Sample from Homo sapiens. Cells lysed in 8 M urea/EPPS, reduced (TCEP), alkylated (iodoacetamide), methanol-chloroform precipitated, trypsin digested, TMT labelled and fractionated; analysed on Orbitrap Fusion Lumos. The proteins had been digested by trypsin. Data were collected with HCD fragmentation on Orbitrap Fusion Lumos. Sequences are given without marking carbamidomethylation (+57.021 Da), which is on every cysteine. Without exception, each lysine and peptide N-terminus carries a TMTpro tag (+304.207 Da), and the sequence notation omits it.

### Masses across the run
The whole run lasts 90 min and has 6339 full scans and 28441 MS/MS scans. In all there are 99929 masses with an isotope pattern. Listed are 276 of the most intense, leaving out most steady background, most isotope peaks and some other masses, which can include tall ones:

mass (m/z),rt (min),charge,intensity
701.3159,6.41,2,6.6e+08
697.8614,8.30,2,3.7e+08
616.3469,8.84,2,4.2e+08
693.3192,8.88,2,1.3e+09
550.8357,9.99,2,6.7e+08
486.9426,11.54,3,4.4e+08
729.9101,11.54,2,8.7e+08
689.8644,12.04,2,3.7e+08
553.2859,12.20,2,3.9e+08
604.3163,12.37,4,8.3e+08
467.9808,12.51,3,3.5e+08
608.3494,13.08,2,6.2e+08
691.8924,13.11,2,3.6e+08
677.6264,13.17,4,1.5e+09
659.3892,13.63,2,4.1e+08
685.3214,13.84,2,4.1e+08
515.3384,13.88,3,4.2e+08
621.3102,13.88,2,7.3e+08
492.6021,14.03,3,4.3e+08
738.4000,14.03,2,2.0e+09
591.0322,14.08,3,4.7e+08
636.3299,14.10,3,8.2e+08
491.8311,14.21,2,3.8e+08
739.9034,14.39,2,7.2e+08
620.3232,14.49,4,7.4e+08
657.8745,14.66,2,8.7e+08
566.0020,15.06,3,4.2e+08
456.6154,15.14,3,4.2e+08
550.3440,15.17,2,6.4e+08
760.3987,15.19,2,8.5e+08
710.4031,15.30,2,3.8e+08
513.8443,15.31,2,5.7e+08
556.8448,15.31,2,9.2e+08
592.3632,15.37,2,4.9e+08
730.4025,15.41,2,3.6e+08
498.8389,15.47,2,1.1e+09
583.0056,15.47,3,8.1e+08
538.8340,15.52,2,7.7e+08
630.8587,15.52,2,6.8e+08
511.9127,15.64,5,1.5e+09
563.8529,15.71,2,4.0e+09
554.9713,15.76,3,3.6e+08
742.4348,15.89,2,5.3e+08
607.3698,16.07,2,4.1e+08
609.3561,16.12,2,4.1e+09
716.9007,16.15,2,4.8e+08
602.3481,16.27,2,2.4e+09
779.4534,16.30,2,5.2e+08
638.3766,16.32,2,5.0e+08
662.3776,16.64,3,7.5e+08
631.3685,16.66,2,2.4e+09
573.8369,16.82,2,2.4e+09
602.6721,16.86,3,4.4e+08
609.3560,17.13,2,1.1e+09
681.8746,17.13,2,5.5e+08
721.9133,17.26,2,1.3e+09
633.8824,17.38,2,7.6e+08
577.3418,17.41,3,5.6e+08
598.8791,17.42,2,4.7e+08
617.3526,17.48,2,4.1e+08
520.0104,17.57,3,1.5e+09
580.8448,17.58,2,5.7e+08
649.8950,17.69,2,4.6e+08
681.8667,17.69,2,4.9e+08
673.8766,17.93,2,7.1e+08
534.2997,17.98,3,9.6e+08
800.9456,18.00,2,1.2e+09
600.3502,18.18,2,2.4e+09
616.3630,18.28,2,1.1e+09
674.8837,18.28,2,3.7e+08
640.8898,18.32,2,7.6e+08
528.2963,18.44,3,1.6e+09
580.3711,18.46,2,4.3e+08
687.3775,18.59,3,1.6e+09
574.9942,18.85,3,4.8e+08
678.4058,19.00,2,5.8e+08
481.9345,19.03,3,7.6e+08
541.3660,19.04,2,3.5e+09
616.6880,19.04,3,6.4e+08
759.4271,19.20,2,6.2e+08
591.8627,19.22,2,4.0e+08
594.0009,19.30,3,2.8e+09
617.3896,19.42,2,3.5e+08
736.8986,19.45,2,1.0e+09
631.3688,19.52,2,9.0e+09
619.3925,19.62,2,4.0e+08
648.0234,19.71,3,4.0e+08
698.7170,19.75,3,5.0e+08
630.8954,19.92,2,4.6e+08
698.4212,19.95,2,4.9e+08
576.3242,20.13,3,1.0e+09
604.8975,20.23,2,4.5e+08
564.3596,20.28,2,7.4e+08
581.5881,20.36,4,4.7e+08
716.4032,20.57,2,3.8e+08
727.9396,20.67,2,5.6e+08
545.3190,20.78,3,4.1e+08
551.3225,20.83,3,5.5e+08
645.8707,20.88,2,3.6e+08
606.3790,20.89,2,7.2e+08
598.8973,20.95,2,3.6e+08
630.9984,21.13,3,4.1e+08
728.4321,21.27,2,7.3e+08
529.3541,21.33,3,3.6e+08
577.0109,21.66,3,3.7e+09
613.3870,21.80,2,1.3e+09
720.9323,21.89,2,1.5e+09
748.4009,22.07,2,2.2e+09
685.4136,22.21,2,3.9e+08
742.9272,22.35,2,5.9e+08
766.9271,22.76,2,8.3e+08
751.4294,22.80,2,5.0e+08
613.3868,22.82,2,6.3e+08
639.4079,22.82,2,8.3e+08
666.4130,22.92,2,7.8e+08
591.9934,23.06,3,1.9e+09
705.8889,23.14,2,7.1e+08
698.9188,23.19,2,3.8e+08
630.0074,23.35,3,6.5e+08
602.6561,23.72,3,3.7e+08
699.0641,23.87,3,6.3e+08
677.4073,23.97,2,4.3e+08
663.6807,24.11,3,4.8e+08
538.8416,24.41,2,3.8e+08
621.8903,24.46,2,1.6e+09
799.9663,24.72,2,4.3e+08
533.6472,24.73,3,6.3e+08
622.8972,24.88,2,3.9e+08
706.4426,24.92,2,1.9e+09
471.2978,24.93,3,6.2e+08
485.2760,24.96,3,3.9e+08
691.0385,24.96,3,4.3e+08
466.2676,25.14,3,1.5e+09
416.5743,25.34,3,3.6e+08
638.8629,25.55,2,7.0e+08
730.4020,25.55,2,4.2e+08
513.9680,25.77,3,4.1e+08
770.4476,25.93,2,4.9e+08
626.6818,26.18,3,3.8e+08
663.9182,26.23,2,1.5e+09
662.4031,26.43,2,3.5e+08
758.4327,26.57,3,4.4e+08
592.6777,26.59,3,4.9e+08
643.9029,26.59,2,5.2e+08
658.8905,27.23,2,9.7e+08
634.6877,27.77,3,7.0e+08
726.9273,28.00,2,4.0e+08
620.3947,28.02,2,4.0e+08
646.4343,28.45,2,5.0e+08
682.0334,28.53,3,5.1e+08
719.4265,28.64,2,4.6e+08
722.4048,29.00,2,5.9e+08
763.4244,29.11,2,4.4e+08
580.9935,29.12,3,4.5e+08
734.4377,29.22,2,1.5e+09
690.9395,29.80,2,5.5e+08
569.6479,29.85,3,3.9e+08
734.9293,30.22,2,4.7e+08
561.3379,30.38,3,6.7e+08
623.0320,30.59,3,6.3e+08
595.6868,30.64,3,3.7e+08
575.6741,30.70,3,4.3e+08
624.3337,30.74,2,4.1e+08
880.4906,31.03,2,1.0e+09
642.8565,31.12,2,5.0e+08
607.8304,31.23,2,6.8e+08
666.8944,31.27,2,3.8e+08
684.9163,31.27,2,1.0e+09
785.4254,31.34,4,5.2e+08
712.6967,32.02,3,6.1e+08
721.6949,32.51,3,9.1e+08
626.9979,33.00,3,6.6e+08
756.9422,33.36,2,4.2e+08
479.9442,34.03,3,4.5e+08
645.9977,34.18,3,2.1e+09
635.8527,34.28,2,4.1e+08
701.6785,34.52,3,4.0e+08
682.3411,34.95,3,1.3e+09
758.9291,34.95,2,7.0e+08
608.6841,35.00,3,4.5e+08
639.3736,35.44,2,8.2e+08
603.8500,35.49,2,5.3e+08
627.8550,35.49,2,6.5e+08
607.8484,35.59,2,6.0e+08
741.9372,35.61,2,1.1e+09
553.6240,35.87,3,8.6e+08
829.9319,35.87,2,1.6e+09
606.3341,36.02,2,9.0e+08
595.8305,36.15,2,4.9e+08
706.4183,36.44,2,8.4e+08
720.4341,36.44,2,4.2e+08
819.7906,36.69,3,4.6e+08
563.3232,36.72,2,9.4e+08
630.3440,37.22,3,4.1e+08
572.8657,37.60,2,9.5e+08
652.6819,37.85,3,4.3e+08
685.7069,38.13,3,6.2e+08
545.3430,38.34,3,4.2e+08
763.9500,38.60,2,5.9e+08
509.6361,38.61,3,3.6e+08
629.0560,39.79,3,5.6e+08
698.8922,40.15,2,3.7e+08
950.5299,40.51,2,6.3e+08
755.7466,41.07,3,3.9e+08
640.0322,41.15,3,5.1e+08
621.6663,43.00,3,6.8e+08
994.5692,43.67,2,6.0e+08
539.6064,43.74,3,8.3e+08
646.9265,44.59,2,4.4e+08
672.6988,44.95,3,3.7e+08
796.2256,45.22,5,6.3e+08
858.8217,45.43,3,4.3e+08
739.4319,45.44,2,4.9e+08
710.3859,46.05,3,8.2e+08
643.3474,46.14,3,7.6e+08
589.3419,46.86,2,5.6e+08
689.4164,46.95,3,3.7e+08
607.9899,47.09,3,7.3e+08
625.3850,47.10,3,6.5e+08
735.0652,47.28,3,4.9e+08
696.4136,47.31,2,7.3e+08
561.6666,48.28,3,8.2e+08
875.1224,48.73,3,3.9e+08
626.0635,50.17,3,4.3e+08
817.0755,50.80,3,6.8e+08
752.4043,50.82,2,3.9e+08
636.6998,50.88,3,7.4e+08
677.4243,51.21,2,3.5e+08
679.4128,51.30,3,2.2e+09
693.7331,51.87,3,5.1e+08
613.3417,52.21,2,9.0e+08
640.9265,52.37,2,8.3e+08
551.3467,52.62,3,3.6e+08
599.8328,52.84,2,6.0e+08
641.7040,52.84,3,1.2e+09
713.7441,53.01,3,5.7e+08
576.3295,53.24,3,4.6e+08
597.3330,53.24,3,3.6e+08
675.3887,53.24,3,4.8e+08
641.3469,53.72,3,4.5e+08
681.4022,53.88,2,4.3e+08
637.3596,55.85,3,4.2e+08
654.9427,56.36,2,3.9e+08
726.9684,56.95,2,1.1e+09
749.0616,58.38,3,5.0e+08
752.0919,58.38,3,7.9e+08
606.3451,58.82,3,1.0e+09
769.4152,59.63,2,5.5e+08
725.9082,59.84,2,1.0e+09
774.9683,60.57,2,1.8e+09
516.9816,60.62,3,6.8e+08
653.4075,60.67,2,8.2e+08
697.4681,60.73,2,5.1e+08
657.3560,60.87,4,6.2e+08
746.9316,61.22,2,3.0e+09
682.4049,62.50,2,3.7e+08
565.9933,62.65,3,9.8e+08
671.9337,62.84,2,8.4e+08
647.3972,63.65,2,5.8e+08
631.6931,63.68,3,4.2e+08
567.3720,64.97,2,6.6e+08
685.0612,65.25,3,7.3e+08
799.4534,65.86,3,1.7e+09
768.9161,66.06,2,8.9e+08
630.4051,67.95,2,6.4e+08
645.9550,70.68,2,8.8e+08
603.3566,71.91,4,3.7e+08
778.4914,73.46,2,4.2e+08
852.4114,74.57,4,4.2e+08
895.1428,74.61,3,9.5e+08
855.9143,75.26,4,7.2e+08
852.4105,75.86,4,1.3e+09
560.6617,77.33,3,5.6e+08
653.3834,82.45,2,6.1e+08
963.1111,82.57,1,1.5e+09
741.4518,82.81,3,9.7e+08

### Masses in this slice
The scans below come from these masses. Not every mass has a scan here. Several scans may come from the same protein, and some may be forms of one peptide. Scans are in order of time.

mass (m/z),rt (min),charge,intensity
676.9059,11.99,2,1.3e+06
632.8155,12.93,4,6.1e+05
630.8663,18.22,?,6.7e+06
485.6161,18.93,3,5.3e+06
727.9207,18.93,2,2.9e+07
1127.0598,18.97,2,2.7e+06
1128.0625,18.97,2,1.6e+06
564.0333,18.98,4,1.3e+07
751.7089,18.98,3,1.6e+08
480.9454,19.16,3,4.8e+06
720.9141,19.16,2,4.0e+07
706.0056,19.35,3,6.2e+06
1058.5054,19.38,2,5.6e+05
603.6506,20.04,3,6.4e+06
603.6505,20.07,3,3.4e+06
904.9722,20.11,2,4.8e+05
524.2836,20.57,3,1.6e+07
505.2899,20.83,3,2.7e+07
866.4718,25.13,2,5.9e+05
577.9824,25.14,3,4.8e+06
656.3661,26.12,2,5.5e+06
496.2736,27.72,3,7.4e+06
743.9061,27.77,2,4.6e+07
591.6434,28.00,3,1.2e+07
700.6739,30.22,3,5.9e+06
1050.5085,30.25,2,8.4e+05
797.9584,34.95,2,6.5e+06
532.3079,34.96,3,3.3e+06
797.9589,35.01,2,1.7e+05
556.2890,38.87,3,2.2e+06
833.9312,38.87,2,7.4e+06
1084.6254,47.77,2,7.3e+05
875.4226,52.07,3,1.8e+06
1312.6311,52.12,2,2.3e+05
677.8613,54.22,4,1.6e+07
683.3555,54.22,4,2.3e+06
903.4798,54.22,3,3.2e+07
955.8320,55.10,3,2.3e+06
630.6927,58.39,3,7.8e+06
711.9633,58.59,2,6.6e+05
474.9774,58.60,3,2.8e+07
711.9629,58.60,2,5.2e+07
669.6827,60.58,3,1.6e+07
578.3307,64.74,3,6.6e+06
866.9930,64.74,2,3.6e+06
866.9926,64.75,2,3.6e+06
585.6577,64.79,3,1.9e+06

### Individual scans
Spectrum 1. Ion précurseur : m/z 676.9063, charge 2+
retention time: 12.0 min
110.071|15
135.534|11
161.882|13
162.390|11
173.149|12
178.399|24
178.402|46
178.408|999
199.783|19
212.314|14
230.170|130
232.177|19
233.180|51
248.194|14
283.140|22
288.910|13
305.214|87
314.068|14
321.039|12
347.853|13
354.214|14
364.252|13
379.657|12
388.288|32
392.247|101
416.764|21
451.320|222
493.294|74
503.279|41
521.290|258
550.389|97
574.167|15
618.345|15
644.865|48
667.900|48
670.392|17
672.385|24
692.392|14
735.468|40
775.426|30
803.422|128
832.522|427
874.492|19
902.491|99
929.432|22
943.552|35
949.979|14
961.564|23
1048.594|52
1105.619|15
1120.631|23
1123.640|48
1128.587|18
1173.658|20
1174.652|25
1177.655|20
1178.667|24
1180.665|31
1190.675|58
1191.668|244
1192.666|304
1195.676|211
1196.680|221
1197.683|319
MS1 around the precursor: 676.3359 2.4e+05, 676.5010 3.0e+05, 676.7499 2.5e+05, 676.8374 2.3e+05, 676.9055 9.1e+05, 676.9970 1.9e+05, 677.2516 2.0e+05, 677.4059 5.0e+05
What each peak is: 451.32 is y1, 550.39 is y2, 735.47 is y4, 832.52 is y5, 416.76 is y5²⁺, 961.56 is y6, 392.25 is b1, 521.29 is b2, 618.35 is b3, 803.42 is b5, 902.49 is b6, 943.55 is y6-H2O, 503.28 is b2-H2O, 364.25 is a1, 493.29 is a2, 775.43 is a5, 874.49 is a6, 667.90 is parent-H2O²⁺, 283.14 is internal-PGQ, 305.21 is intact tag
Leading candidate: SEPGQVK
How sure: 99%
Runners-up: none
Protein: Aldo-keto reductase family 1 member A1 (AKR1A1, P14550)

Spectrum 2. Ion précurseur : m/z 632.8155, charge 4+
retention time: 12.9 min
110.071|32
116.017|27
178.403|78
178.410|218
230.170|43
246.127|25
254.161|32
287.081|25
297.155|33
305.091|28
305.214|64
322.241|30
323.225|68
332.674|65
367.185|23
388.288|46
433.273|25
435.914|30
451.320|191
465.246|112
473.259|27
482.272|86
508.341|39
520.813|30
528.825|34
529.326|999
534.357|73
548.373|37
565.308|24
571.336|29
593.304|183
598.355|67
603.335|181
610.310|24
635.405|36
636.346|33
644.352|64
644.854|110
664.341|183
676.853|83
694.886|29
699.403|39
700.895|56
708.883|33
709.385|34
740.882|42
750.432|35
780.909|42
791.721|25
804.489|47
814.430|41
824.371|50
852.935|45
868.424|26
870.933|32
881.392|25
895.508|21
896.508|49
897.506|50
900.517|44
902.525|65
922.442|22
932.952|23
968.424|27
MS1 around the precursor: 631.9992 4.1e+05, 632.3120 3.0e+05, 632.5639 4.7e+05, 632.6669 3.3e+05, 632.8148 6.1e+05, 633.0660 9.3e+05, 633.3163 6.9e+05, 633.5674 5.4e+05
What each peak is: 451.32 is y1, 508.34 is y2, 804.49 is y5, 529.33 is y7²⁺, 644.35 is y9²⁺, 700.90 is y10²⁺, 780.91 is y11²⁺, 852.94 is y13²⁺, 932.95 is y14²⁺, 465.25 is b1, 593.30 is b2, 664.34 is b3, 824.37 is b4, 881.39 is b5, 968.42 is b6, 520.81 is y7-NH3²⁺, 565.31 is a2, 636.35 is a3, 254.16 is internal-PR, 287.08 is internal-CGS-H2O, 297.16 is internal-PAQ, 305.09 is internal-CGS, 305.21 is intact tag
Leading candidate: CQACGSCIDDPRPAQGK
How sure: 99%
Runners-up: none
Protein: Uncharacterized protein KIAA1614 (KIAA1614, Q5VZ46)

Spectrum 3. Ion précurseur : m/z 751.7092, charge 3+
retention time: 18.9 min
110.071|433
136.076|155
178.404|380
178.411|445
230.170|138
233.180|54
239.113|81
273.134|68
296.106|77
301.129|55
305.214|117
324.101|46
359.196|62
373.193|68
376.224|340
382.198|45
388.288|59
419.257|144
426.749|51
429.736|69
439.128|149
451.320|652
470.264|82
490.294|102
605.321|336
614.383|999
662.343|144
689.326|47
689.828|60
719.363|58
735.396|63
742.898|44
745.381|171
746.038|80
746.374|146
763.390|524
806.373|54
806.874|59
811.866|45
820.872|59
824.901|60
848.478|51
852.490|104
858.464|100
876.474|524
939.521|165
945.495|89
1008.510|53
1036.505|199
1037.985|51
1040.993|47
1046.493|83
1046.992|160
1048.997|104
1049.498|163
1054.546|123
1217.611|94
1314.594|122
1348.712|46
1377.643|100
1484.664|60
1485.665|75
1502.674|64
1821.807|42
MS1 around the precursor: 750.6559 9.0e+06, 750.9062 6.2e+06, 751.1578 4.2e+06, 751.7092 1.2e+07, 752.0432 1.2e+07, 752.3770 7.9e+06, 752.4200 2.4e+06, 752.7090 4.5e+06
What each peak is: 451.32 is y1, 614.38 is y2, 376.22 is y3²⁺, 852.49 is y4, 426.75 is y4²⁺, 939.52 is y5, 470.26 is y5²⁺, 1054.55 is y6, 1217.61 is y7, 1377.64 is y8, 689.33 is y8²⁺, 824.90 is y11²⁺, 419.26 is b1, 490.29 is b2, 605.32 is b3, 662.34 is b4, 763.39 is b5, 876.47 is b6, 1036.51 is b7, 1314.59 is b9, 1502.67 is b11, 745.38 is b5-H2O, 858.46 is b6-H2O, 1484.66 is b11-H2O, 735.40 is a5, 848.48 is a6, 1008.51 is a7, 746.04 is parent-NH3³⁺, 239.11 is internal-TH, 273.13 is internal-HY-CO, 296.11 is internal-CY-CO, 301.13 is internal-HY, 324.10 is internal-CY, 439.13 is internal-CYD, 110.07 is imm H, 136.08 is imm Y, 305.21 is intact tag, 689.83 is y8²⁺ 13C, 746.37 is parent-NH3³⁺ 13C, 1485.67 is b11-H2O 13C
Leading candidate: NADGTICYDSTHYK
How sure: 99%
Runners-up: none
Protein: Aldo-keto reductase family 1 member A1 (AKR1A1, P14550)

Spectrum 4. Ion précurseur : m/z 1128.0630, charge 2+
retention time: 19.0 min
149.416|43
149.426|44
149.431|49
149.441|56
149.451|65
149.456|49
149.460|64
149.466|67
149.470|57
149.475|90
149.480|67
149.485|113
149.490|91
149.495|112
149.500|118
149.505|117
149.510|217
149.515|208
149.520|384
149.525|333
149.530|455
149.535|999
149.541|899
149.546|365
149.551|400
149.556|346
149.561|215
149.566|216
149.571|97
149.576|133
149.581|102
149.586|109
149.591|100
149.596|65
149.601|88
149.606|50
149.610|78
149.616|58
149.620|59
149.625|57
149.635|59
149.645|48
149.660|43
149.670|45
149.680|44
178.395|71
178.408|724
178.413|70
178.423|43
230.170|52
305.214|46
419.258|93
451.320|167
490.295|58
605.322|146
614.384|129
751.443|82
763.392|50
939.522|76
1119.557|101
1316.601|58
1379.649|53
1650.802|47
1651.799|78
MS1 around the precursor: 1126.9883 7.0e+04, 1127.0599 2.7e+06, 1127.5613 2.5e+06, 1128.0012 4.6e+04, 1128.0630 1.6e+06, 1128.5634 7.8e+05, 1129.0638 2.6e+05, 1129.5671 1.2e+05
What each peak is: 451.32 is y1, 614.38 is y2, 751.44 is y3, 939.52 is y5, 419.26 is b1, 490.30 is b2, 605.32 is b3, 763.39 is b5, 305.21 is intact tag
Leading candidate: NADGTICYDSTHYK picked at isotope +2
How sure: 90%
Runners-up: none
Protein: Aldo-keto reductase family 1 member A1 (AKR1A1, P14550)

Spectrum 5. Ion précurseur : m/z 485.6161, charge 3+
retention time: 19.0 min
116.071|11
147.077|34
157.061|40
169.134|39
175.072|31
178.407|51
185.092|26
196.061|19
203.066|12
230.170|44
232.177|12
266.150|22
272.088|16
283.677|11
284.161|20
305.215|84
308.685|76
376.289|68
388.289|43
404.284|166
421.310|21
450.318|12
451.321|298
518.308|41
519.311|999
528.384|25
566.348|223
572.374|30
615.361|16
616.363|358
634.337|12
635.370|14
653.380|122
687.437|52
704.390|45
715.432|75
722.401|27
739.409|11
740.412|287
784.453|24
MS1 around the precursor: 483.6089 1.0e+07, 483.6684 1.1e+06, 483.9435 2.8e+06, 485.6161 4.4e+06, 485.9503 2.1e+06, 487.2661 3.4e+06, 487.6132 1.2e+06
What each peak is: 451.32 is y1, 566.35 is y2, 283.68 is y2²⁺, 653.38 is y3, 740.41 is y4, 404.28 is b1, 519.31 is b2, 616.36 is b3, 715.43 is b4, 635.37 is y3-H2O, 722.40 is y4-H2O, 784.45 is b5-H2O, 376.29 is a1, 687.44 is a4, 147.08 is internal-SS-CO, 157.06 is internal-SS-H2O, 175.07 is internal-SS, 203.07 is internal-SD, 266.15 is internal-PVS-H2O, 284.16 is internal-PVS, 305.22 is intact tag
Leading candidate: VDPVSSDK
How sure: 99%
Runners-up: none
Protein: G protein-regulated inducer of neurite outgrowth 1 (GPRIN1, Q7Z2K8)

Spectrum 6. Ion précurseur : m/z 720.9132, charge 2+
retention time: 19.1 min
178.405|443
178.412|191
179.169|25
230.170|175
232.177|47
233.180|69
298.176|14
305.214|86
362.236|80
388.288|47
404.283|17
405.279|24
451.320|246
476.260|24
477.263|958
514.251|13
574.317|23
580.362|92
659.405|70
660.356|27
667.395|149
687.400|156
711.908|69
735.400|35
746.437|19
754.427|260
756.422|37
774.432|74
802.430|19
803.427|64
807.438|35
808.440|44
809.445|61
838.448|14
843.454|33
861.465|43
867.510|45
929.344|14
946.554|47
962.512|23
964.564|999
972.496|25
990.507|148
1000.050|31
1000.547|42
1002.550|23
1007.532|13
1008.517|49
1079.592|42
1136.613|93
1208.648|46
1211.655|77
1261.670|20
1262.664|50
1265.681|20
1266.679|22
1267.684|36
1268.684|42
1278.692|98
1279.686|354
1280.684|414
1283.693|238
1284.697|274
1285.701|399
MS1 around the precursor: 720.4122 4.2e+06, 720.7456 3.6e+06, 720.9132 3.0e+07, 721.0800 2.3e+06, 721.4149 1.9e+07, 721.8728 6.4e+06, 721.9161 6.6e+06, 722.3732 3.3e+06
What each peak is: 451.32 is y1, 580.36 is y2, 667.40 is y3, 754.43 is y4, 867.51 is y5, 964.56 is y6, 1079.59 is y7, 362.24 is b1, 477.26 is b2, 574.32 is b3, 687.40 is b4, 774.43 is b5, 861.47 is b6, 990.51 is b7, 946.55 is y6-H2O, 756.42 is b5-H2O, 843.45 is b6-H2O, 972.50 is b7-H2O, 659.41 is a4, 746.44 is a5, 962.51 is a7, 711.91 is parent-H2O²⁺, 298.18 is internal-PLS, 514.25 is internal-PLSSE, 305.21 is intact tag
Leading candidate: GDPLSSEK
How sure: 99%
Runners-up: none
Protein: G protein-regulated inducer of neurite outgrowth 1 (GPRIN1, Q7Z2K8)

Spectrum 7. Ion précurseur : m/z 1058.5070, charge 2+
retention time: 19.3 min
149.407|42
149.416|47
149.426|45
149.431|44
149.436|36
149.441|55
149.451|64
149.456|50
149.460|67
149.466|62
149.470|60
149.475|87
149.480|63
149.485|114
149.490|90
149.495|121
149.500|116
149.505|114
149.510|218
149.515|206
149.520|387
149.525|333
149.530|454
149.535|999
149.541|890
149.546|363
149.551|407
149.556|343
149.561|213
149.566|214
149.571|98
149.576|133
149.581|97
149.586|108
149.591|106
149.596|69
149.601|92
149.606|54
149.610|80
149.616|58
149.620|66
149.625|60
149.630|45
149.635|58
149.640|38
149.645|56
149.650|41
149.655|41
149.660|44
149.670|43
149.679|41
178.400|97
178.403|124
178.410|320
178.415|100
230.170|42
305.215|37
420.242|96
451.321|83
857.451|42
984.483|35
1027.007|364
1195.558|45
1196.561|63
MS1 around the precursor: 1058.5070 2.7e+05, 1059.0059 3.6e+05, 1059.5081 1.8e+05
What each peak is: 451.32 is y1, 420.24 is b1, 1195.56 is b8, 857.45 is y4-CH4SO, 305.22 is intact tag, 1196.56 is b8 13C
Leading candidate: DGTCTLQDCM(ox)YK
How sure: 90%
Runners-up: none
Protein: RNA polymerase II elongation factor ELL (ELL, P55199)

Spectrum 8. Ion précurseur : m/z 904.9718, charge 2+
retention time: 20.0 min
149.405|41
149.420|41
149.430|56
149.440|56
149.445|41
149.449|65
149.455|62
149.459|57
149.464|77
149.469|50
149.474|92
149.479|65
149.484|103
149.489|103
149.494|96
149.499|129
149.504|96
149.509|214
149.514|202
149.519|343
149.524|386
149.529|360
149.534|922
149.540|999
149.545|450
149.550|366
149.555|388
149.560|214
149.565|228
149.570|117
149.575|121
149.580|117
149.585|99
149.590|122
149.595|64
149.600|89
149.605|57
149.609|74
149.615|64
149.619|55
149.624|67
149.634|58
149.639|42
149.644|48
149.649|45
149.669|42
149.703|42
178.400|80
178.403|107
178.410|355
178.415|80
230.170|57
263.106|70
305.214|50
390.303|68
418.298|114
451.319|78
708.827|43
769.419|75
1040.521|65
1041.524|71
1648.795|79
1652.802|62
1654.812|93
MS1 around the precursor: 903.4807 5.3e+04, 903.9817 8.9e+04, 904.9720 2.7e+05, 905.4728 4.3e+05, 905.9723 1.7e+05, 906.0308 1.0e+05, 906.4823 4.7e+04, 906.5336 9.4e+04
What each peak is: 451.32 is y1, 769.42 is y4, 418.30 is b1, 1040.52 is b6, 390.30 is a1, 305.21 is intact tag, 1041.52 is b6 13C
Leading candidate: ITENYDCGTK
How sure: 90%
Runners-up: none
Protein: ATP-binding cassette sub-family F member 3 (ABCF3, Q9NUQ8)

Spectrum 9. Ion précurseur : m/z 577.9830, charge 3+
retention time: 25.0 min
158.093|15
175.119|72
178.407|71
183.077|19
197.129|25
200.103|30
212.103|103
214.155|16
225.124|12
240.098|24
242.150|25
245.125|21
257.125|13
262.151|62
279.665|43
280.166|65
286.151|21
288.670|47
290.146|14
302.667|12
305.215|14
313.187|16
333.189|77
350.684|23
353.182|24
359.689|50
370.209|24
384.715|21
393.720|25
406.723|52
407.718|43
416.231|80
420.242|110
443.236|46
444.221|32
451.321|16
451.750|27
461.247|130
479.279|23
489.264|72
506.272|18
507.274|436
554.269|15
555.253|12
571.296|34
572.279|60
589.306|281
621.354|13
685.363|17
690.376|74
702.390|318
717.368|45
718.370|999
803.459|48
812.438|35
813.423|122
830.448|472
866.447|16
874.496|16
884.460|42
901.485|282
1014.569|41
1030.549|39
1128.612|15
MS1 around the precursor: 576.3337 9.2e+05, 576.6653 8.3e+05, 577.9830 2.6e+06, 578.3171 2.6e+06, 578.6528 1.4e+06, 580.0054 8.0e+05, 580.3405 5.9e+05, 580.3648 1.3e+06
What each peak is: 175.12 is y1, 262.15 is y2, 333.19 is y3, 461.25 is y4, 589.31 is y5, 702.39 is y6, 830.45 is y7, 901.49 is y8, 1014.57 is y9, 1128.61 is y10, 420.24 is b1, 507.27 is b2, 718.37 is b4, 1030.55 is b7, 158.09 is y1-NH3, 245.13 is y2-NH3, 443.24 is y4-H2O, 444.22 is y4-NH3, 571.30 is y5-H2O, 572.28 is y5-NH3, 286.15 is y5-H2O²⁺, 685.36 is y6-NH3, 812.44 is y7-H2O, 813.42 is y7-NH3, 406.72 is y7-H2O²⁺, 884.46 is y8-NH3, 489.26 is b2-H2O, 479.28 is a2, 690.38 is a4, 200.10 is internal-AQ, 212.10 is internal-PN, 214.16 is internal-QL-CO, 242.15 is internal-QL, 257.13 is internal-QQ, 313.19 is internal-LAQ, 370.21 is internal-QLQ, 305.22 is intact tag
Leading candidate: DSPNLAQLQQASR
How sure: 99%
Runners-up: none
Protein: Huntingtin-interacting protein 1 (HIP1, O00291)

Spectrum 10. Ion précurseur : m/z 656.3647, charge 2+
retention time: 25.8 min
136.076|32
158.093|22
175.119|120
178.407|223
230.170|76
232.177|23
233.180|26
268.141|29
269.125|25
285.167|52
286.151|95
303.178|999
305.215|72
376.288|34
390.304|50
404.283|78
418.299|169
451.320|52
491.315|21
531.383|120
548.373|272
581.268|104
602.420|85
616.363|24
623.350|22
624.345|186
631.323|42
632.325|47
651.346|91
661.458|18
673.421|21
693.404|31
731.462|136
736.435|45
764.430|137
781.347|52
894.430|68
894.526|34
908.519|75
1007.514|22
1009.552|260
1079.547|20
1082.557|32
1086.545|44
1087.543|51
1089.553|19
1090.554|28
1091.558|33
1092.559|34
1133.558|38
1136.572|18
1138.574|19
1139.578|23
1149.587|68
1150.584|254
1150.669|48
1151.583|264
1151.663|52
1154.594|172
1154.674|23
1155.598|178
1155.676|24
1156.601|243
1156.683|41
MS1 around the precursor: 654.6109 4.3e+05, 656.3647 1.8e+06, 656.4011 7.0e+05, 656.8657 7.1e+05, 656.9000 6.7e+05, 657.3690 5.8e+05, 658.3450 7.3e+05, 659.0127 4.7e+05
What each peak is: 175.12 is y1, 303.18 is y2, 581.27 is y4, 781.35 is y6, 894.43 is y7, 418.30 is b1, 531.38 is b2, 602.42 is b3, 731.46 is b4, 894.53 is b5, 1009.55 is b6, 158.09 is y1-NH3, 285.17 is y2-H2O, 286.15 is y2-NH3, 390.30 is a1, 136.08 is imm Y, 305.22 is intact tag
Leading candidate: LIAEYDQR
How sure: 99%
Runners-up: none
Protein: RNA polymerase II elongation factor ELL (ELL, P55199)

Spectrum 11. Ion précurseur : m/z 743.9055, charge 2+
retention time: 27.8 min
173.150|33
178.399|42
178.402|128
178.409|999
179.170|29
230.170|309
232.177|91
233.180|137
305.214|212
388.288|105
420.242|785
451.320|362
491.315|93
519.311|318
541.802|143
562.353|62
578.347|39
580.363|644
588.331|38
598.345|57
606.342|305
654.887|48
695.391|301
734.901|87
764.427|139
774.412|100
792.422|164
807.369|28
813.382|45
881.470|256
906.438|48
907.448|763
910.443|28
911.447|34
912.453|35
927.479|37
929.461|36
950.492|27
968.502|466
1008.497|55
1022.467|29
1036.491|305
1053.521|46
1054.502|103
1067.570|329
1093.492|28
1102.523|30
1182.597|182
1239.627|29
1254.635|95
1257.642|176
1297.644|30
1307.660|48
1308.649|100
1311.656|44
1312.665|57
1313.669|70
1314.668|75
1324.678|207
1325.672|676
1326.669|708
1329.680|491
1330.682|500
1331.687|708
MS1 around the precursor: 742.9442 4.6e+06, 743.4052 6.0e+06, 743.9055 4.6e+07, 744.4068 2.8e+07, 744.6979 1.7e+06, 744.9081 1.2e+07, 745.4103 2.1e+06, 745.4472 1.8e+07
What each peak is: 451.32 is y1, 580.36 is y2, 695.39 is y3, 881.47 is y4, 968.50 is y5, 1067.57 is y6, 420.24 is b1, 519.31 is b2, 606.34 is b3, 792.42 is b4, 907.45 is b5, 1036.49 is b6, 562.35 is y2-H2O, 950.49 is y5-H2O, 588.33 is b3-H2O, 774.41 is b4-H2O, 491.32 is a2, 578.35 is a3, 764.43 is a4, 1008.50 is a6, 734.90 is parent-H2O²⁺, 305.21 is intact tag
Leading candidate: DVSWDEK
How sure: 99%
Runners-up: none
Protein: G protein-regulated inducer of neurite outgrowth 1 (GPRIN1, Q7Z2K8)

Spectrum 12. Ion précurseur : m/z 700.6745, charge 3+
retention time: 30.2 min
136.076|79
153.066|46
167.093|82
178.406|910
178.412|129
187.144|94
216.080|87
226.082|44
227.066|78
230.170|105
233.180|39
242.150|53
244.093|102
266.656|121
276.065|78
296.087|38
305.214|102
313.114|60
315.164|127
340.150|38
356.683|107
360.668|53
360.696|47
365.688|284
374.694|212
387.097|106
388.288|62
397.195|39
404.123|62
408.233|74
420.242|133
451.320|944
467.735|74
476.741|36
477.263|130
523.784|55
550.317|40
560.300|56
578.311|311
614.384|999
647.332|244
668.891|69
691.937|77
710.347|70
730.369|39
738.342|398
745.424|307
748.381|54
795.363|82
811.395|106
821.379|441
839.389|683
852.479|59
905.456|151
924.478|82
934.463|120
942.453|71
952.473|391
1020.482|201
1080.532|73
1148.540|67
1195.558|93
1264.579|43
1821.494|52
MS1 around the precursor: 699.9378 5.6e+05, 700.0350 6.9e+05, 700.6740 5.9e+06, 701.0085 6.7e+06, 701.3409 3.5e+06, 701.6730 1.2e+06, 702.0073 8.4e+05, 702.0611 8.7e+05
Compared with scan 7, this peptide measures about 16.00 Da lighter. Shared peaks include that scan's b1, b8 and y1.
What each peak is: 451.32 is y1, 614.38 is y2, 745.42 is y3, 905.46 is y4, 1020.48 is y5, 1148.54 is y6, 420.24 is b1, 477.26 is b2, 578.31 is b3, 738.34 is b4, 839.39 is b5, 952.47 is b6, 1080.53 is b7, 1195.56 is b8, 560.30 is b3-H2O, 821.38 is b5-H2O, 934.46 is b6-H2O, 550.32 is a3, 710.35 is a4, 811.40 is a5, 924.48 is a6, 242.15 is internal-LQ, 244.09 is internal-QD, 276.07 is internal-DC, 404.12 is internal-QDC, 136.08 is imm Y, 305.21 is intact tag
Leading candidate: DGTCTLQDCMYK
How sure: 99%
Runners-up: none
Protein: RNA polymerase II elongation factor ELL (ELL, P55199)

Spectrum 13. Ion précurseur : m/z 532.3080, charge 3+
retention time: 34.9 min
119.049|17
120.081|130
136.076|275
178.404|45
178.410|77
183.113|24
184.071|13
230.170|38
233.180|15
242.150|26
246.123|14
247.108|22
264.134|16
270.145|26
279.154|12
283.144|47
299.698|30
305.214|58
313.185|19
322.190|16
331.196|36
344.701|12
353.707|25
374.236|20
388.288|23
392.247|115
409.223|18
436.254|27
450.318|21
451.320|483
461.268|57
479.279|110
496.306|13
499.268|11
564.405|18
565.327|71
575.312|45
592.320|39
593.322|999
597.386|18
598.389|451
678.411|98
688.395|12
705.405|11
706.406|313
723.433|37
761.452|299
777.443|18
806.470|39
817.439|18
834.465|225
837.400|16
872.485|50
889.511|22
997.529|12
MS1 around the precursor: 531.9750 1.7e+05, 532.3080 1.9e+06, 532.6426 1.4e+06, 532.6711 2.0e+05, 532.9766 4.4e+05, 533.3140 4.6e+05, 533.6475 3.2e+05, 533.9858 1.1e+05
What each peak is: 451.32 is y1, 598.39 is y2, 299.70 is y2²⁺, 761.45 is y3, 889.51 is y4, 392.25 is b1, 479.28 is b2, 593.32 is b3, 706.41 is b4, 834.47 is b5, 997.53 is b6, 872.49 is y4-NH3, 461.27 is b2-H2O, 575.31 is b3-H2O, 688.40 is b4-H2O, 817.44 is b5-NH3, 565.33 is a3, 678.41 is a4, 806.47 is a5, 242.15 is internal-LQ, 120.08 is imm F, 136.08 is imm Y, 305.21 is intact tag
Leading candidate: SSNLQYFK
How sure: 99%
Runners-up: none
Protein: Huntingtin-interacting protein 1 (HIP1, O00291)

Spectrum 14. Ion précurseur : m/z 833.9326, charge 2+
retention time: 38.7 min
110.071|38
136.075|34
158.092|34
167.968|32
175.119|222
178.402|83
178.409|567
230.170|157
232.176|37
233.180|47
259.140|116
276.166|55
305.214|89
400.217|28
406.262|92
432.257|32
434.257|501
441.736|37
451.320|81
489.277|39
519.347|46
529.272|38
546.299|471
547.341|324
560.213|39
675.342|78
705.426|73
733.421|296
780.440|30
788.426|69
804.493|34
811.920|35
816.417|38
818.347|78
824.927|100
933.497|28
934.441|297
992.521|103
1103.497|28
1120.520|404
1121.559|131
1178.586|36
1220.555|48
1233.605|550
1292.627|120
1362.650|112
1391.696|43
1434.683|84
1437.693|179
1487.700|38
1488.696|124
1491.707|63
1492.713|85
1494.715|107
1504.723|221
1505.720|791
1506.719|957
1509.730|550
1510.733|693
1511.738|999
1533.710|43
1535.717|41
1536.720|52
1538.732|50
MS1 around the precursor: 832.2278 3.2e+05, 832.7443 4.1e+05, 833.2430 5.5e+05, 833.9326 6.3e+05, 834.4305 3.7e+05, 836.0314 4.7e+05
What each peak is: 175.12 is y1, 276.17 is y2, 432.26 is y4, 489.28 is y5, 546.30 is y6, 675.34 is y7, 934.44 is y9, 1120.52 is y10, 1233.61 is y11, 434.26 is b1, 547.34 is b2, 733.42 is b3, 992.52 is b5, 1121.56 is b6, 1178.59 is b7, 1292.63 is b9, 1391.70 is b10, 158.09 is y1-NH3, 259.14 is y2-NH3, 529.27 is y6-NH3, 818.35 is y8-NH3, 1103.50 is y10-NH3, 406.26 is a1, 519.35 is a2, 705.43 is a3, 824.93 is parent-H2O²⁺, 305.21 is intact tag
Leading candidate: ELWVCEGGGVTR
How sure: 99%
Runners-up: none
Protein: ATP-binding cassette sub-family F member 3 (ABCF3, Q9NUQ8)

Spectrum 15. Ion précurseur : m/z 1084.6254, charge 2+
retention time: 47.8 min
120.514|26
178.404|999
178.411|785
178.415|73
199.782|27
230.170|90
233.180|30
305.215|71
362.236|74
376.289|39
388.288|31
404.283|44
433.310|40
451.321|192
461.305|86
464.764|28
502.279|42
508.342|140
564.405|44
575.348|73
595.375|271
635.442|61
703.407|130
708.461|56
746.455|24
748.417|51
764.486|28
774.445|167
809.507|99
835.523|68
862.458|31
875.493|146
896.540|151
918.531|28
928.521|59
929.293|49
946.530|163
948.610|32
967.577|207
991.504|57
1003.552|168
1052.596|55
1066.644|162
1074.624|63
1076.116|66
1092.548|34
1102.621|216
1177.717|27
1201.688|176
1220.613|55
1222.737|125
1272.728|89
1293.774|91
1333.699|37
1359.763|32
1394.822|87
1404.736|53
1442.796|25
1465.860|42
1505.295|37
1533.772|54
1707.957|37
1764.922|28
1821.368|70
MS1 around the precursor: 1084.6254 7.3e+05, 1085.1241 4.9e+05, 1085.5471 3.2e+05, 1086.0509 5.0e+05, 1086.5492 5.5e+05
What each peak is: 451.32 is y1, 508.34 is y2, 595.38 is y3, 708.46 is y4, 809.51 is y5, 896.54 is y6, 967.58 is y7, 1066.64 is y8, 1222.74 is y10, 1293.77 is y11, 1394.82 is y12, 1465.86 is y13, 1707.96 is y15, 362.24 is b1, 461.31 is b2, 575.35 is b3, 703.41 is b4, 774.45 is b5, 875.49 is b6, 946.53 is b7, 1003.55 is b8, 1102.62 is b9, 1201.69 is b10, 1272.73 is b11, 1359.76 is b12, 928.52 is b7-H2O, 1442.80 is b13-H2O, 433.31 is a2, 746.46 is a5, 918.53 is a7, 1074.62 is a9, 1076.12 is parent-NH3²⁺, 305.22 is intact tag
Leading candidate: GVNQATAGVVASTISGK
How sure: 90%
Runners-up: none
Protein: Huntingtin-interacting protein 1 (HIP1, O00291)

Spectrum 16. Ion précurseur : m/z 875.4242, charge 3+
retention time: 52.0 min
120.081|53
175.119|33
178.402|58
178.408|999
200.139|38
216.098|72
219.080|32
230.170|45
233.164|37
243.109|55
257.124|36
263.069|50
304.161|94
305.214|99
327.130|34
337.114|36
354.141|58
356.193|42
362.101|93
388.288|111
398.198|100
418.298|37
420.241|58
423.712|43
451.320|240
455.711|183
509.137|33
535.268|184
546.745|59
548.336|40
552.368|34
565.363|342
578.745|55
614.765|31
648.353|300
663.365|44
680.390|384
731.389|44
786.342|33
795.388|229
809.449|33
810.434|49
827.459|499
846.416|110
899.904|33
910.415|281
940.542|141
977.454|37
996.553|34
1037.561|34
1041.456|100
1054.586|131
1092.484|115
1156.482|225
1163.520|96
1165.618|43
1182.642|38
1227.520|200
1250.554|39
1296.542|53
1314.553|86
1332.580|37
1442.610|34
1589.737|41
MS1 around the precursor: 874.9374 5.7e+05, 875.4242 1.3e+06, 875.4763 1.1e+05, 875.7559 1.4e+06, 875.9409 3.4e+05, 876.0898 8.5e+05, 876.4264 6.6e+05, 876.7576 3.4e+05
What each peak is: 451.32 is y1, 565.36 is y2, 680.39 is y3, 827.46 is y4, 940.54 is y5, 1054.59 is y6, 1182.64 is y7, 420.24 is b1, 535.27 is b2, 648.35 is b3, 795.39 is b4, 910.42 is b5, 1041.46 is b6, 1156.48 is b7, 1227.52 is b8, 1314.55 is b9, 1442.61 is b10, 548.34 is y2-NH3, 663.37 is y3-NH3, 809.45 is y4-H2O, 810.43 is y4-NH3, 1037.56 is y6-NH3, 1165.62 is y7-NH3, 731.39 is b4-CH4SO, 846.42 is b5-CH4SO, 977.45 is b6-CH4SO, 1092.48 is b7-CH4SO, 1163.52 is b8-CH4SO, 1250.55 is b9-CH4SO, 1296.54 is b9-H2O, 216.10 is internal-SQ, 243.11 is internal-QN, 257.12 is internal-QQ, 263.07 is internal-M(ox)D, 356.19 is internal-QNL, 362.10 is internal-DMD, 509.14 is internal-M(ox)DMD, 120.08 is imm F, 305.21 is intact tag
Leading candidate: DDLM(ox)DMDASQQNLFDNK
How sure: 99%
Runners-up: none
Protein: Huntingtin-interacting protein 1 (HIP1, O00291)

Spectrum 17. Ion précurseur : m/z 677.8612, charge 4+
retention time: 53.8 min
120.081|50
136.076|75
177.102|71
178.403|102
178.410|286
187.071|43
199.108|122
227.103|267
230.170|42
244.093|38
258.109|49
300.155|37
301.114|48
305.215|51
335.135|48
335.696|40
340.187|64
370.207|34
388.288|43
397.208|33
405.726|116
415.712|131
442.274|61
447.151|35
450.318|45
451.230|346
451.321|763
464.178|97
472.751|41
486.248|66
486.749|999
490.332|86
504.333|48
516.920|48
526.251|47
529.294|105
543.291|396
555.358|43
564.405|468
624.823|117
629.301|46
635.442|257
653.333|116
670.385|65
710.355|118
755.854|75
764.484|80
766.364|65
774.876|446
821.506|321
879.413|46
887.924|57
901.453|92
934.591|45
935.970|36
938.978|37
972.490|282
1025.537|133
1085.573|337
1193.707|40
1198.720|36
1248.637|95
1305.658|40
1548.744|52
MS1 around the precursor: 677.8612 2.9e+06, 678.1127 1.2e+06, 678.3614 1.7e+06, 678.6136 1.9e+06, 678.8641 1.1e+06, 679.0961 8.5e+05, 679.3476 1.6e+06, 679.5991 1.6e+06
What each peak is: 451.32 is y1, 564.41 is y2, 635.44 is y3, 764.48 is y4, 821.51 is y5, 934.59 is y6, 442.27 is b1, 555.36 is b2, 670.39 is b3, 335.70 is b3²⁺, 415.71 is b4²⁺, 901.45 is b5, 451.23 is b5²⁺, 972.49 is b6, 486.75 is b6²⁺, 1085.57 is b7, 543.29 is b7²⁺, 1248.64 is b8, 624.82 is b8²⁺, 1305.66 is b9, 653.33 is b9²⁺, 710.36 is b10²⁺, 1548.74 is b11, 774.88 is b11²⁺, 887.92 is b13²⁺, 766.36 is b11-NH3²⁺, 879.41 is b13-NH3²⁺, 187.07 is internal-GE, 199.11 is internal-EP-CO, 227.10 is internal-EP, 244.09 is internal-NE, 258.11 is internal-GEA, 300.16 is internal-EIG, 301.11 is internal-GNE, 335.14 is internal-YGN, 340.19 is internal-PEI, 397.21 is internal-PEIG, 464.18 is internal-YGNE, 526.25 is internal-PEIGE, 136.08 is imm Y, 305.22 is intact tag
Leading candidate: HIDCAAIYGNEPEIGEALK
How sure: 99%
Runners-up: none
Protein: Aldo-keto reductase family 1 member A1 (AKR1A1, P14550)

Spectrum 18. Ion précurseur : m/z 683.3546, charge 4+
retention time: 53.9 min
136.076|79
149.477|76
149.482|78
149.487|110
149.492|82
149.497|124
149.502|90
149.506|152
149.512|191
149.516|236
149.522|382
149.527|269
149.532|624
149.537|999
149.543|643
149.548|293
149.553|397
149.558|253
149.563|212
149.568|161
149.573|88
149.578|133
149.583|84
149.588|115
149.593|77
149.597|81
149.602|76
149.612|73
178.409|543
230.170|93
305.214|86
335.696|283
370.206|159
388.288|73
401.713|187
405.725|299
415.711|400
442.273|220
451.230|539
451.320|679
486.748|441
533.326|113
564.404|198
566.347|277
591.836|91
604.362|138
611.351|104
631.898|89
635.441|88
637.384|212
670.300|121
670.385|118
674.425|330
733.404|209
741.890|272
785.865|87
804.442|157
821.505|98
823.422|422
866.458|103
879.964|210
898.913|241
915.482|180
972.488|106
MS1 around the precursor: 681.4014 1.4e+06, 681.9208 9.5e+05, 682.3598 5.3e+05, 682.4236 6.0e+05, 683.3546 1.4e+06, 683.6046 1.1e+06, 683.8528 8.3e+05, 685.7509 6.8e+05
Relative to scan 17, this peptide measures about 21.97 Da heavier. Shared peaks include scan 17's b4²⁺, b5²⁺, b6, b6²⁺, y1, y2, y3 and y5. Shifted by that mass, divided by the ion's charge: that scan's b11²⁺ to 785.87, b13²⁺ to 898.91.
What each peak is: 451.32 is y1, 564.40 is y2, 635.44 is y3, 821.51 is y5, 741.89 is y11²⁺, 823.42 is y12²⁺, 879.96 is y13²⁺, 915.48 is y14²⁺, 442.27 is b1, 670.39 is b3, 335.70 is b3²⁺, 415.71 is b4²⁺, 451.23 is b5²⁺, 972.49 is b6, 486.75 is b6²⁺, 785.87 is b11²⁺, 898.91 is b13²⁺, 136.08 is imm Y, 305.21 is intact tag
Leading candidate: HIDCAAIYGNEPEIGEALK and a sodium ion in place of a proton (+21.982 Da), position not fixed by the fragments
How sure: 90%
Runners-up: none
Protein: Aldo-keto reductase family 1 member A1 (AKR1A1, P14550)

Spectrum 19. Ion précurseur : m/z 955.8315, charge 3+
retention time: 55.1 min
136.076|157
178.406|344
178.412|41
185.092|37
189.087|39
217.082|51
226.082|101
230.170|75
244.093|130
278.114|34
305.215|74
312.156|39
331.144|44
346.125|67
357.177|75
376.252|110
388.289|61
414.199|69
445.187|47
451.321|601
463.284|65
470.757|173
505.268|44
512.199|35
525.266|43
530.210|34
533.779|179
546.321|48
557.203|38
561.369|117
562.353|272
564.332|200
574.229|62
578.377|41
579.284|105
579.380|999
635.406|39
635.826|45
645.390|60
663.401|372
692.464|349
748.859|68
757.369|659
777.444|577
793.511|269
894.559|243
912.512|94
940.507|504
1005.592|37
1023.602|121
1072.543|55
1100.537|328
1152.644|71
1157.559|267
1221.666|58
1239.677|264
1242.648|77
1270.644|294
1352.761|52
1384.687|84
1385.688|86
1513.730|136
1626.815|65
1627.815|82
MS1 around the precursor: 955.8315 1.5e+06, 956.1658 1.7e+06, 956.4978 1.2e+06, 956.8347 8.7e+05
What each peak is: 451.32 is y1, 579.38 is y2, 692.46 is y3, 793.51 is y4, 894.56 is y5, 1023.60 is y6, 1152.64 is y7, 1239.68 is y8, 1352.76 is y9, 376.25 is b1, 463.28 is b2, 564.33 is b3, 663.40 is b4, 777.44 is b5, 940.51 is b6, 1100.54 is b7, 1157.56 is b8, 1270.64 is b9, 1384.69 is b10, 1513.73 is b11, 1626.82 is b12, 561.37 is y2-H2O, 562.35 is y2-NH3, 1005.59 is y6-H2O, 1221.67 is y8-H2O, 546.32 is b3-H2O, 645.39 is b4-H2O, 635.41 is a4, 912.51 is a6, 1072.54 is a7, 1242.65 is a9, 189.09 is internal-ST, 217.08 is internal-SE, 226.08 is internal-NE-H2O, 244.09 is internal-NE, 278.11 is internal-NY, 331.14 is internal-CGL, 346.13 is internal-SEE, 357.18 is internal-LNE, 414.20 is internal-GLNE, 445.19 is internal-CGLN, 136.08 is imm Y, 305.22 is intact tag, 1385.69 is b10 13C, 1627.82 is b12 13C
Leading candidate: ASTVNYCGLNEISEETTIQK
How sure: 99%
Runners-up: none
Protein: Centrosomal protein of 44 kDa (CEP44, Q9C0F1)

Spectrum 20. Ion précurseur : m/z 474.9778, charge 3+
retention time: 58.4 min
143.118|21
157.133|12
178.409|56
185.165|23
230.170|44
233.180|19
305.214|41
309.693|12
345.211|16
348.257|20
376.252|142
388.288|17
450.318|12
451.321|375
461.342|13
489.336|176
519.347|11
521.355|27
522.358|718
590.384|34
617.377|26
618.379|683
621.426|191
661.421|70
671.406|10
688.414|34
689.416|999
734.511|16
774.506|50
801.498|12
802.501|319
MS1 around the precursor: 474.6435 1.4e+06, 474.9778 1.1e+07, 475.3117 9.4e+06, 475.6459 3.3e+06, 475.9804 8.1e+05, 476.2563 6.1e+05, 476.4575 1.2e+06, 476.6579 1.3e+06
What each peak is: 451.32 is y1, 522.36 is y2, 621.43 is y3, 734.51 is y4, 376.25 is b1, 489.34 is b2, 618.38 is b3, 689.42 is b4, 802.50 is b5, 671.41 is b4-H2O, 348.26 is a1, 461.34 is a2, 590.38 is a3, 661.42 is a4, 774.51 is a5, 305.21 is intact tag
Leading candidate: ALEALVAK
How sure: 99%
Runners-up: none
Protein: Aldo-keto reductase family 1 member A1 (AKR1A1, P14550)

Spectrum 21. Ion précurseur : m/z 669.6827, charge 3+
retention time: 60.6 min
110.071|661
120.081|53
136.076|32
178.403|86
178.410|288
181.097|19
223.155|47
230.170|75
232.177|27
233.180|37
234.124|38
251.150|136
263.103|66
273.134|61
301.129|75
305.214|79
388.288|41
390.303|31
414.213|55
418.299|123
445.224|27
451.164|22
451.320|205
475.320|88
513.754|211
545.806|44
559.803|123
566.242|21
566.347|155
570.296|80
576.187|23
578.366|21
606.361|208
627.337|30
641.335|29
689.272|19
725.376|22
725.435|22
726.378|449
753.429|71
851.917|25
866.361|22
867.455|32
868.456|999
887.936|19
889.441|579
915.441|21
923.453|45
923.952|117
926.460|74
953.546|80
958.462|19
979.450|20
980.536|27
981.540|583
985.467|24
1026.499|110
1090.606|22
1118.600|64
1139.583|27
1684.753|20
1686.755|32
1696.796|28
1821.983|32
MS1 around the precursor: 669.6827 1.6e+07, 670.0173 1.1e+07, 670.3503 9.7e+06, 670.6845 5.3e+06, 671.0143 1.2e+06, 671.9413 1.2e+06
What each peak is: 451.32 is y1, 566.35 is y2, 726.38 is y3, 889.44 is y4, 445.22 is y4²⁺, 1026.50 is y5, 513.75 is y5²⁺, 1139.58 is y6, 570.30 is y6²⁺, 418.30 is b1, 475.32 is b2, 606.36 is b3, 753.43 is b4, 868.46 is b5, 981.54 is b6, 1118.60 is b7, 559.80 is b7²⁺, 641.34 is b8²⁺, 390.30 is a1, 578.37 is a3, 725.44 is a4, 953.55 is a6, 1090.61 is a7, 223.16 is internal-LH-CO, 251.15 is internal-LH, 263.10 is internal-FD, 273.13 is internal-HY-CO, 301.13 is internal-HY, 414.21 is internal-LHY, 451.16 is internal-GMFD, 576.19 is internal-HYCD, 110.07 is imm H, 120.08 is imm F, 136.08 is imm Y, 305.21 is intact tag
Leading candidate: LGMFDLHYCDK
How sure: 99%
Runners-up: none
Protein: Alpha-1-antiproteinase (SERPINA1, P34955, Bos taurus), a common contaminant

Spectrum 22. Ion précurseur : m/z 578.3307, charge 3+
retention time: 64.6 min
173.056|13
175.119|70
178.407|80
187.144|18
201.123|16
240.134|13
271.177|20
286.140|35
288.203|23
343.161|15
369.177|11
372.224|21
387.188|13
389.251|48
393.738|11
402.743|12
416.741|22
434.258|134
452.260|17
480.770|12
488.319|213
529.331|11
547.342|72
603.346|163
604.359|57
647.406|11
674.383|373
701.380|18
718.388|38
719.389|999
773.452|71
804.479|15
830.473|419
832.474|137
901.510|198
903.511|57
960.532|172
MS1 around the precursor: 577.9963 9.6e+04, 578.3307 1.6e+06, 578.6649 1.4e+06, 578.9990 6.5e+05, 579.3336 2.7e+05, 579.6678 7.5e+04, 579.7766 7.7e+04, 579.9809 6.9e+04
What each peak is: 175.12 is y1, 288.20 is y2, 389.25 is y3, 488.32 is y4, 603.35 is y5, 674.38 is y6, 773.45 is y7, 830.47 is y8, 901.51 is y9, 434.26 is b1, 547.34 is b2, 604.36 is b3, 719.39 is b4, 832.47 is b5, 903.51 is b6, 960.53 is b7, 271.18 is y2-NH3, 372.22 is y3-NH3, 529.33 is b2-H2O, 701.38 is b4-H2O, 804.48 is a5, 173.06 is internal-GD, 201.12 is internal-VT, 286.14 is internal-IGD, 343.16 is internal-GVAD, 387.19 is internal-ADVT
Leading candidate: EIGDIAGVADVTIR
How sure: 99%
Runners-up: none
Protein: Transcription initiation factor IIB (GTF2B, Q00403)

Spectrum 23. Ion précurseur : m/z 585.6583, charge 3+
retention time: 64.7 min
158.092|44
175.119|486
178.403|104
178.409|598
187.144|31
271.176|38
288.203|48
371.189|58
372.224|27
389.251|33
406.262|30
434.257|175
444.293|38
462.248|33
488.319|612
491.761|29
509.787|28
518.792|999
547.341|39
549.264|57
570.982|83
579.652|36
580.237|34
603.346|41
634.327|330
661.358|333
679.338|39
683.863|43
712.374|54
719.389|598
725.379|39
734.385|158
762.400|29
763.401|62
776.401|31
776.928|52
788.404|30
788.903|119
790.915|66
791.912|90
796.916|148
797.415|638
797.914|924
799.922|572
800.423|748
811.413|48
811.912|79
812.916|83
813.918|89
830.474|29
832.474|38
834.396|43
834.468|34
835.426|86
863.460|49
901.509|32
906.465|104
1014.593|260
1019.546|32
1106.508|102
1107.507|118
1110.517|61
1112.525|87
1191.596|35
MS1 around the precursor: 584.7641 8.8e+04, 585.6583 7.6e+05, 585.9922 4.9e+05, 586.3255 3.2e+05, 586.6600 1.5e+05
What each peak is: no assignments
Leading candidate: unassigned

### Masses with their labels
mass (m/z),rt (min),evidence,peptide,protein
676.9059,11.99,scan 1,SEPGQVK,AKR1A1
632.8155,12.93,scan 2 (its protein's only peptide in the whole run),CQACGSCIDDPRPAQGK,KIAA1614 (rests on one peptide)
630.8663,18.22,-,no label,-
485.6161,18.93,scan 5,VDPVSSDK,GPRIN1
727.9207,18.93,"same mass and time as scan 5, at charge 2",VDPVSSDK,GPRIN1
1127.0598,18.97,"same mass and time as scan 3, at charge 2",NADGTICYDSTHYK,AKR1A1
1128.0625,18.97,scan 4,NADGTICYDSTHYK picked at isotope +2,AKR1A1
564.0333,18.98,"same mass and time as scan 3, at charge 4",NADGTICYDSTHYK,AKR1A1
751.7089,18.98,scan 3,NADGTICYDSTHYK,AKR1A1
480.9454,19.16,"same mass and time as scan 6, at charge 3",GDPLSSEK,GPRIN1
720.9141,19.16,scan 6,GDPLSSEK,GPRIN1
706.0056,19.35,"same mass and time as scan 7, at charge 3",DGTCTLQDCM(ox)YK,ELL
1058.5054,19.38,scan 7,DGTCTLQDCM(ox)YK,ELL
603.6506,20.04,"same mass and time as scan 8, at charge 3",ITENYDCGTK,ABCF3
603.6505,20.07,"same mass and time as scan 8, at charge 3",ITENYDCGTK,ABCF3
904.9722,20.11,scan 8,ITENYDCGTK,ABCF3
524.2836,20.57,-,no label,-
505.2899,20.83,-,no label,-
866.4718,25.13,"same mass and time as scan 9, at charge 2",DSPNLAQLQQASR,HIP1
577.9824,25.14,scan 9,DSPNLAQLQQASR,HIP1
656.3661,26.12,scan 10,LIAEYDQR,ELL
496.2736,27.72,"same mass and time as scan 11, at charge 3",DVSWDEK,GPRIN1
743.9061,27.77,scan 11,DVSWDEK,GPRIN1
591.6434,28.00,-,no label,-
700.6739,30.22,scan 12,DGTCTLQDCMYK,ELL
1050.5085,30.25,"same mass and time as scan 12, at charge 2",DGTCTLQDCMYK,ELL
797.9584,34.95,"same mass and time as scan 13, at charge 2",SSNLQYFK,HIP1
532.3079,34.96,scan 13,SSNLQYFK,HIP1
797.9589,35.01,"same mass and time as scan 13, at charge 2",SSNLQYFK,HIP1
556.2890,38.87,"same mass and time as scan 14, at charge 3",ELWVCEGGGVTR,ABCF3
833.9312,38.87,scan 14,ELWVCEGGGVTR,ABCF3
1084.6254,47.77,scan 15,GVNQATAGVVASTISGK,HIP1
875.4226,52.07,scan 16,DDLM(ox)DMDASQQNLFDNK,HIP1
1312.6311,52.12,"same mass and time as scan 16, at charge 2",DDLM(ox)DMDASQQNLFDNK,HIP1
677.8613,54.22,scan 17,HIDCAAIYGNEPEIGEALK,AKR1A1
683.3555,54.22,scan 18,"HIDCAAIYGNEPEIGEALK, carrying a sodium ion in place of a proton (+21.982 Da) at an undetermined site",AKR1A1
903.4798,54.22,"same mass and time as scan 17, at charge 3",HIDCAAIYGNEPEIGEALK,AKR1A1
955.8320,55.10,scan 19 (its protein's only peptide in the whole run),ASTVNYCGLNEISEETTIQK,CEP44 (rests on one peptide)
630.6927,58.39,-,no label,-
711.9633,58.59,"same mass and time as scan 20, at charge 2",ALEALVAK,AKR1A1
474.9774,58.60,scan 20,ALEALVAK,AKR1A1
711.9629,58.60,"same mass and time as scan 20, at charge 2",ALEALVAK,AKR1A1
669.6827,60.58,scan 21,LGMFDLHYCDK,"SERPINA1 of Bos taurus, a contaminant"
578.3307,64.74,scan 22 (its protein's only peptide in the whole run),EIGDIAGVADVTIR,GTF2B (rests on one peptide)
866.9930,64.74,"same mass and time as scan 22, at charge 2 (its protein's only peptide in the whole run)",EIGDIAGVADVTIR,GTF2B (rests on one peptide)
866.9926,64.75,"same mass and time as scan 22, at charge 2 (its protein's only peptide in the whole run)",EIGDIAGVADVTIR,GTF2B (rests on one peptide)
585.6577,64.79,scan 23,no label,-

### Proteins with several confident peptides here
- Scans 1, 3, 4, 17, 18 and 20: 4 peptides of Aldo-keto reductase family 1 member A1 (AKR1A1, P14550). These scans cover residues 24-30, 43-61, 128-141 and 146-153 of its 325 residues.
- Scans 5, 6 and 11: 3 peptides of G protein-regulated inducer of neurite outgrowth 1 (GPRIN1, Q7Z2K8). These scans cover residues 241-248, 519-526 and 912-918 of its 1008 residues.
- Scans 7, 10 and 12: 2 peptides of RNA polymerase II elongation factor ELL (ELL, P55199). These scans cover residues 256-267 and 608-615 of its 621 residues.
- Scans 8 and 14: 2 peptides of ATP-binding cassette sub-family F member 3 (ABCF3, Q9NUQ8). These scans cover residues 96-105 and 676-687 of its 709 residues.
- Scans 9, 13, 15 and 16: 4 peptides of Huntingtin-interacting protein 1 (HIP1, O00291). These scans cover residues 276-283, 330-346 and 928-957 of its 1037 residues.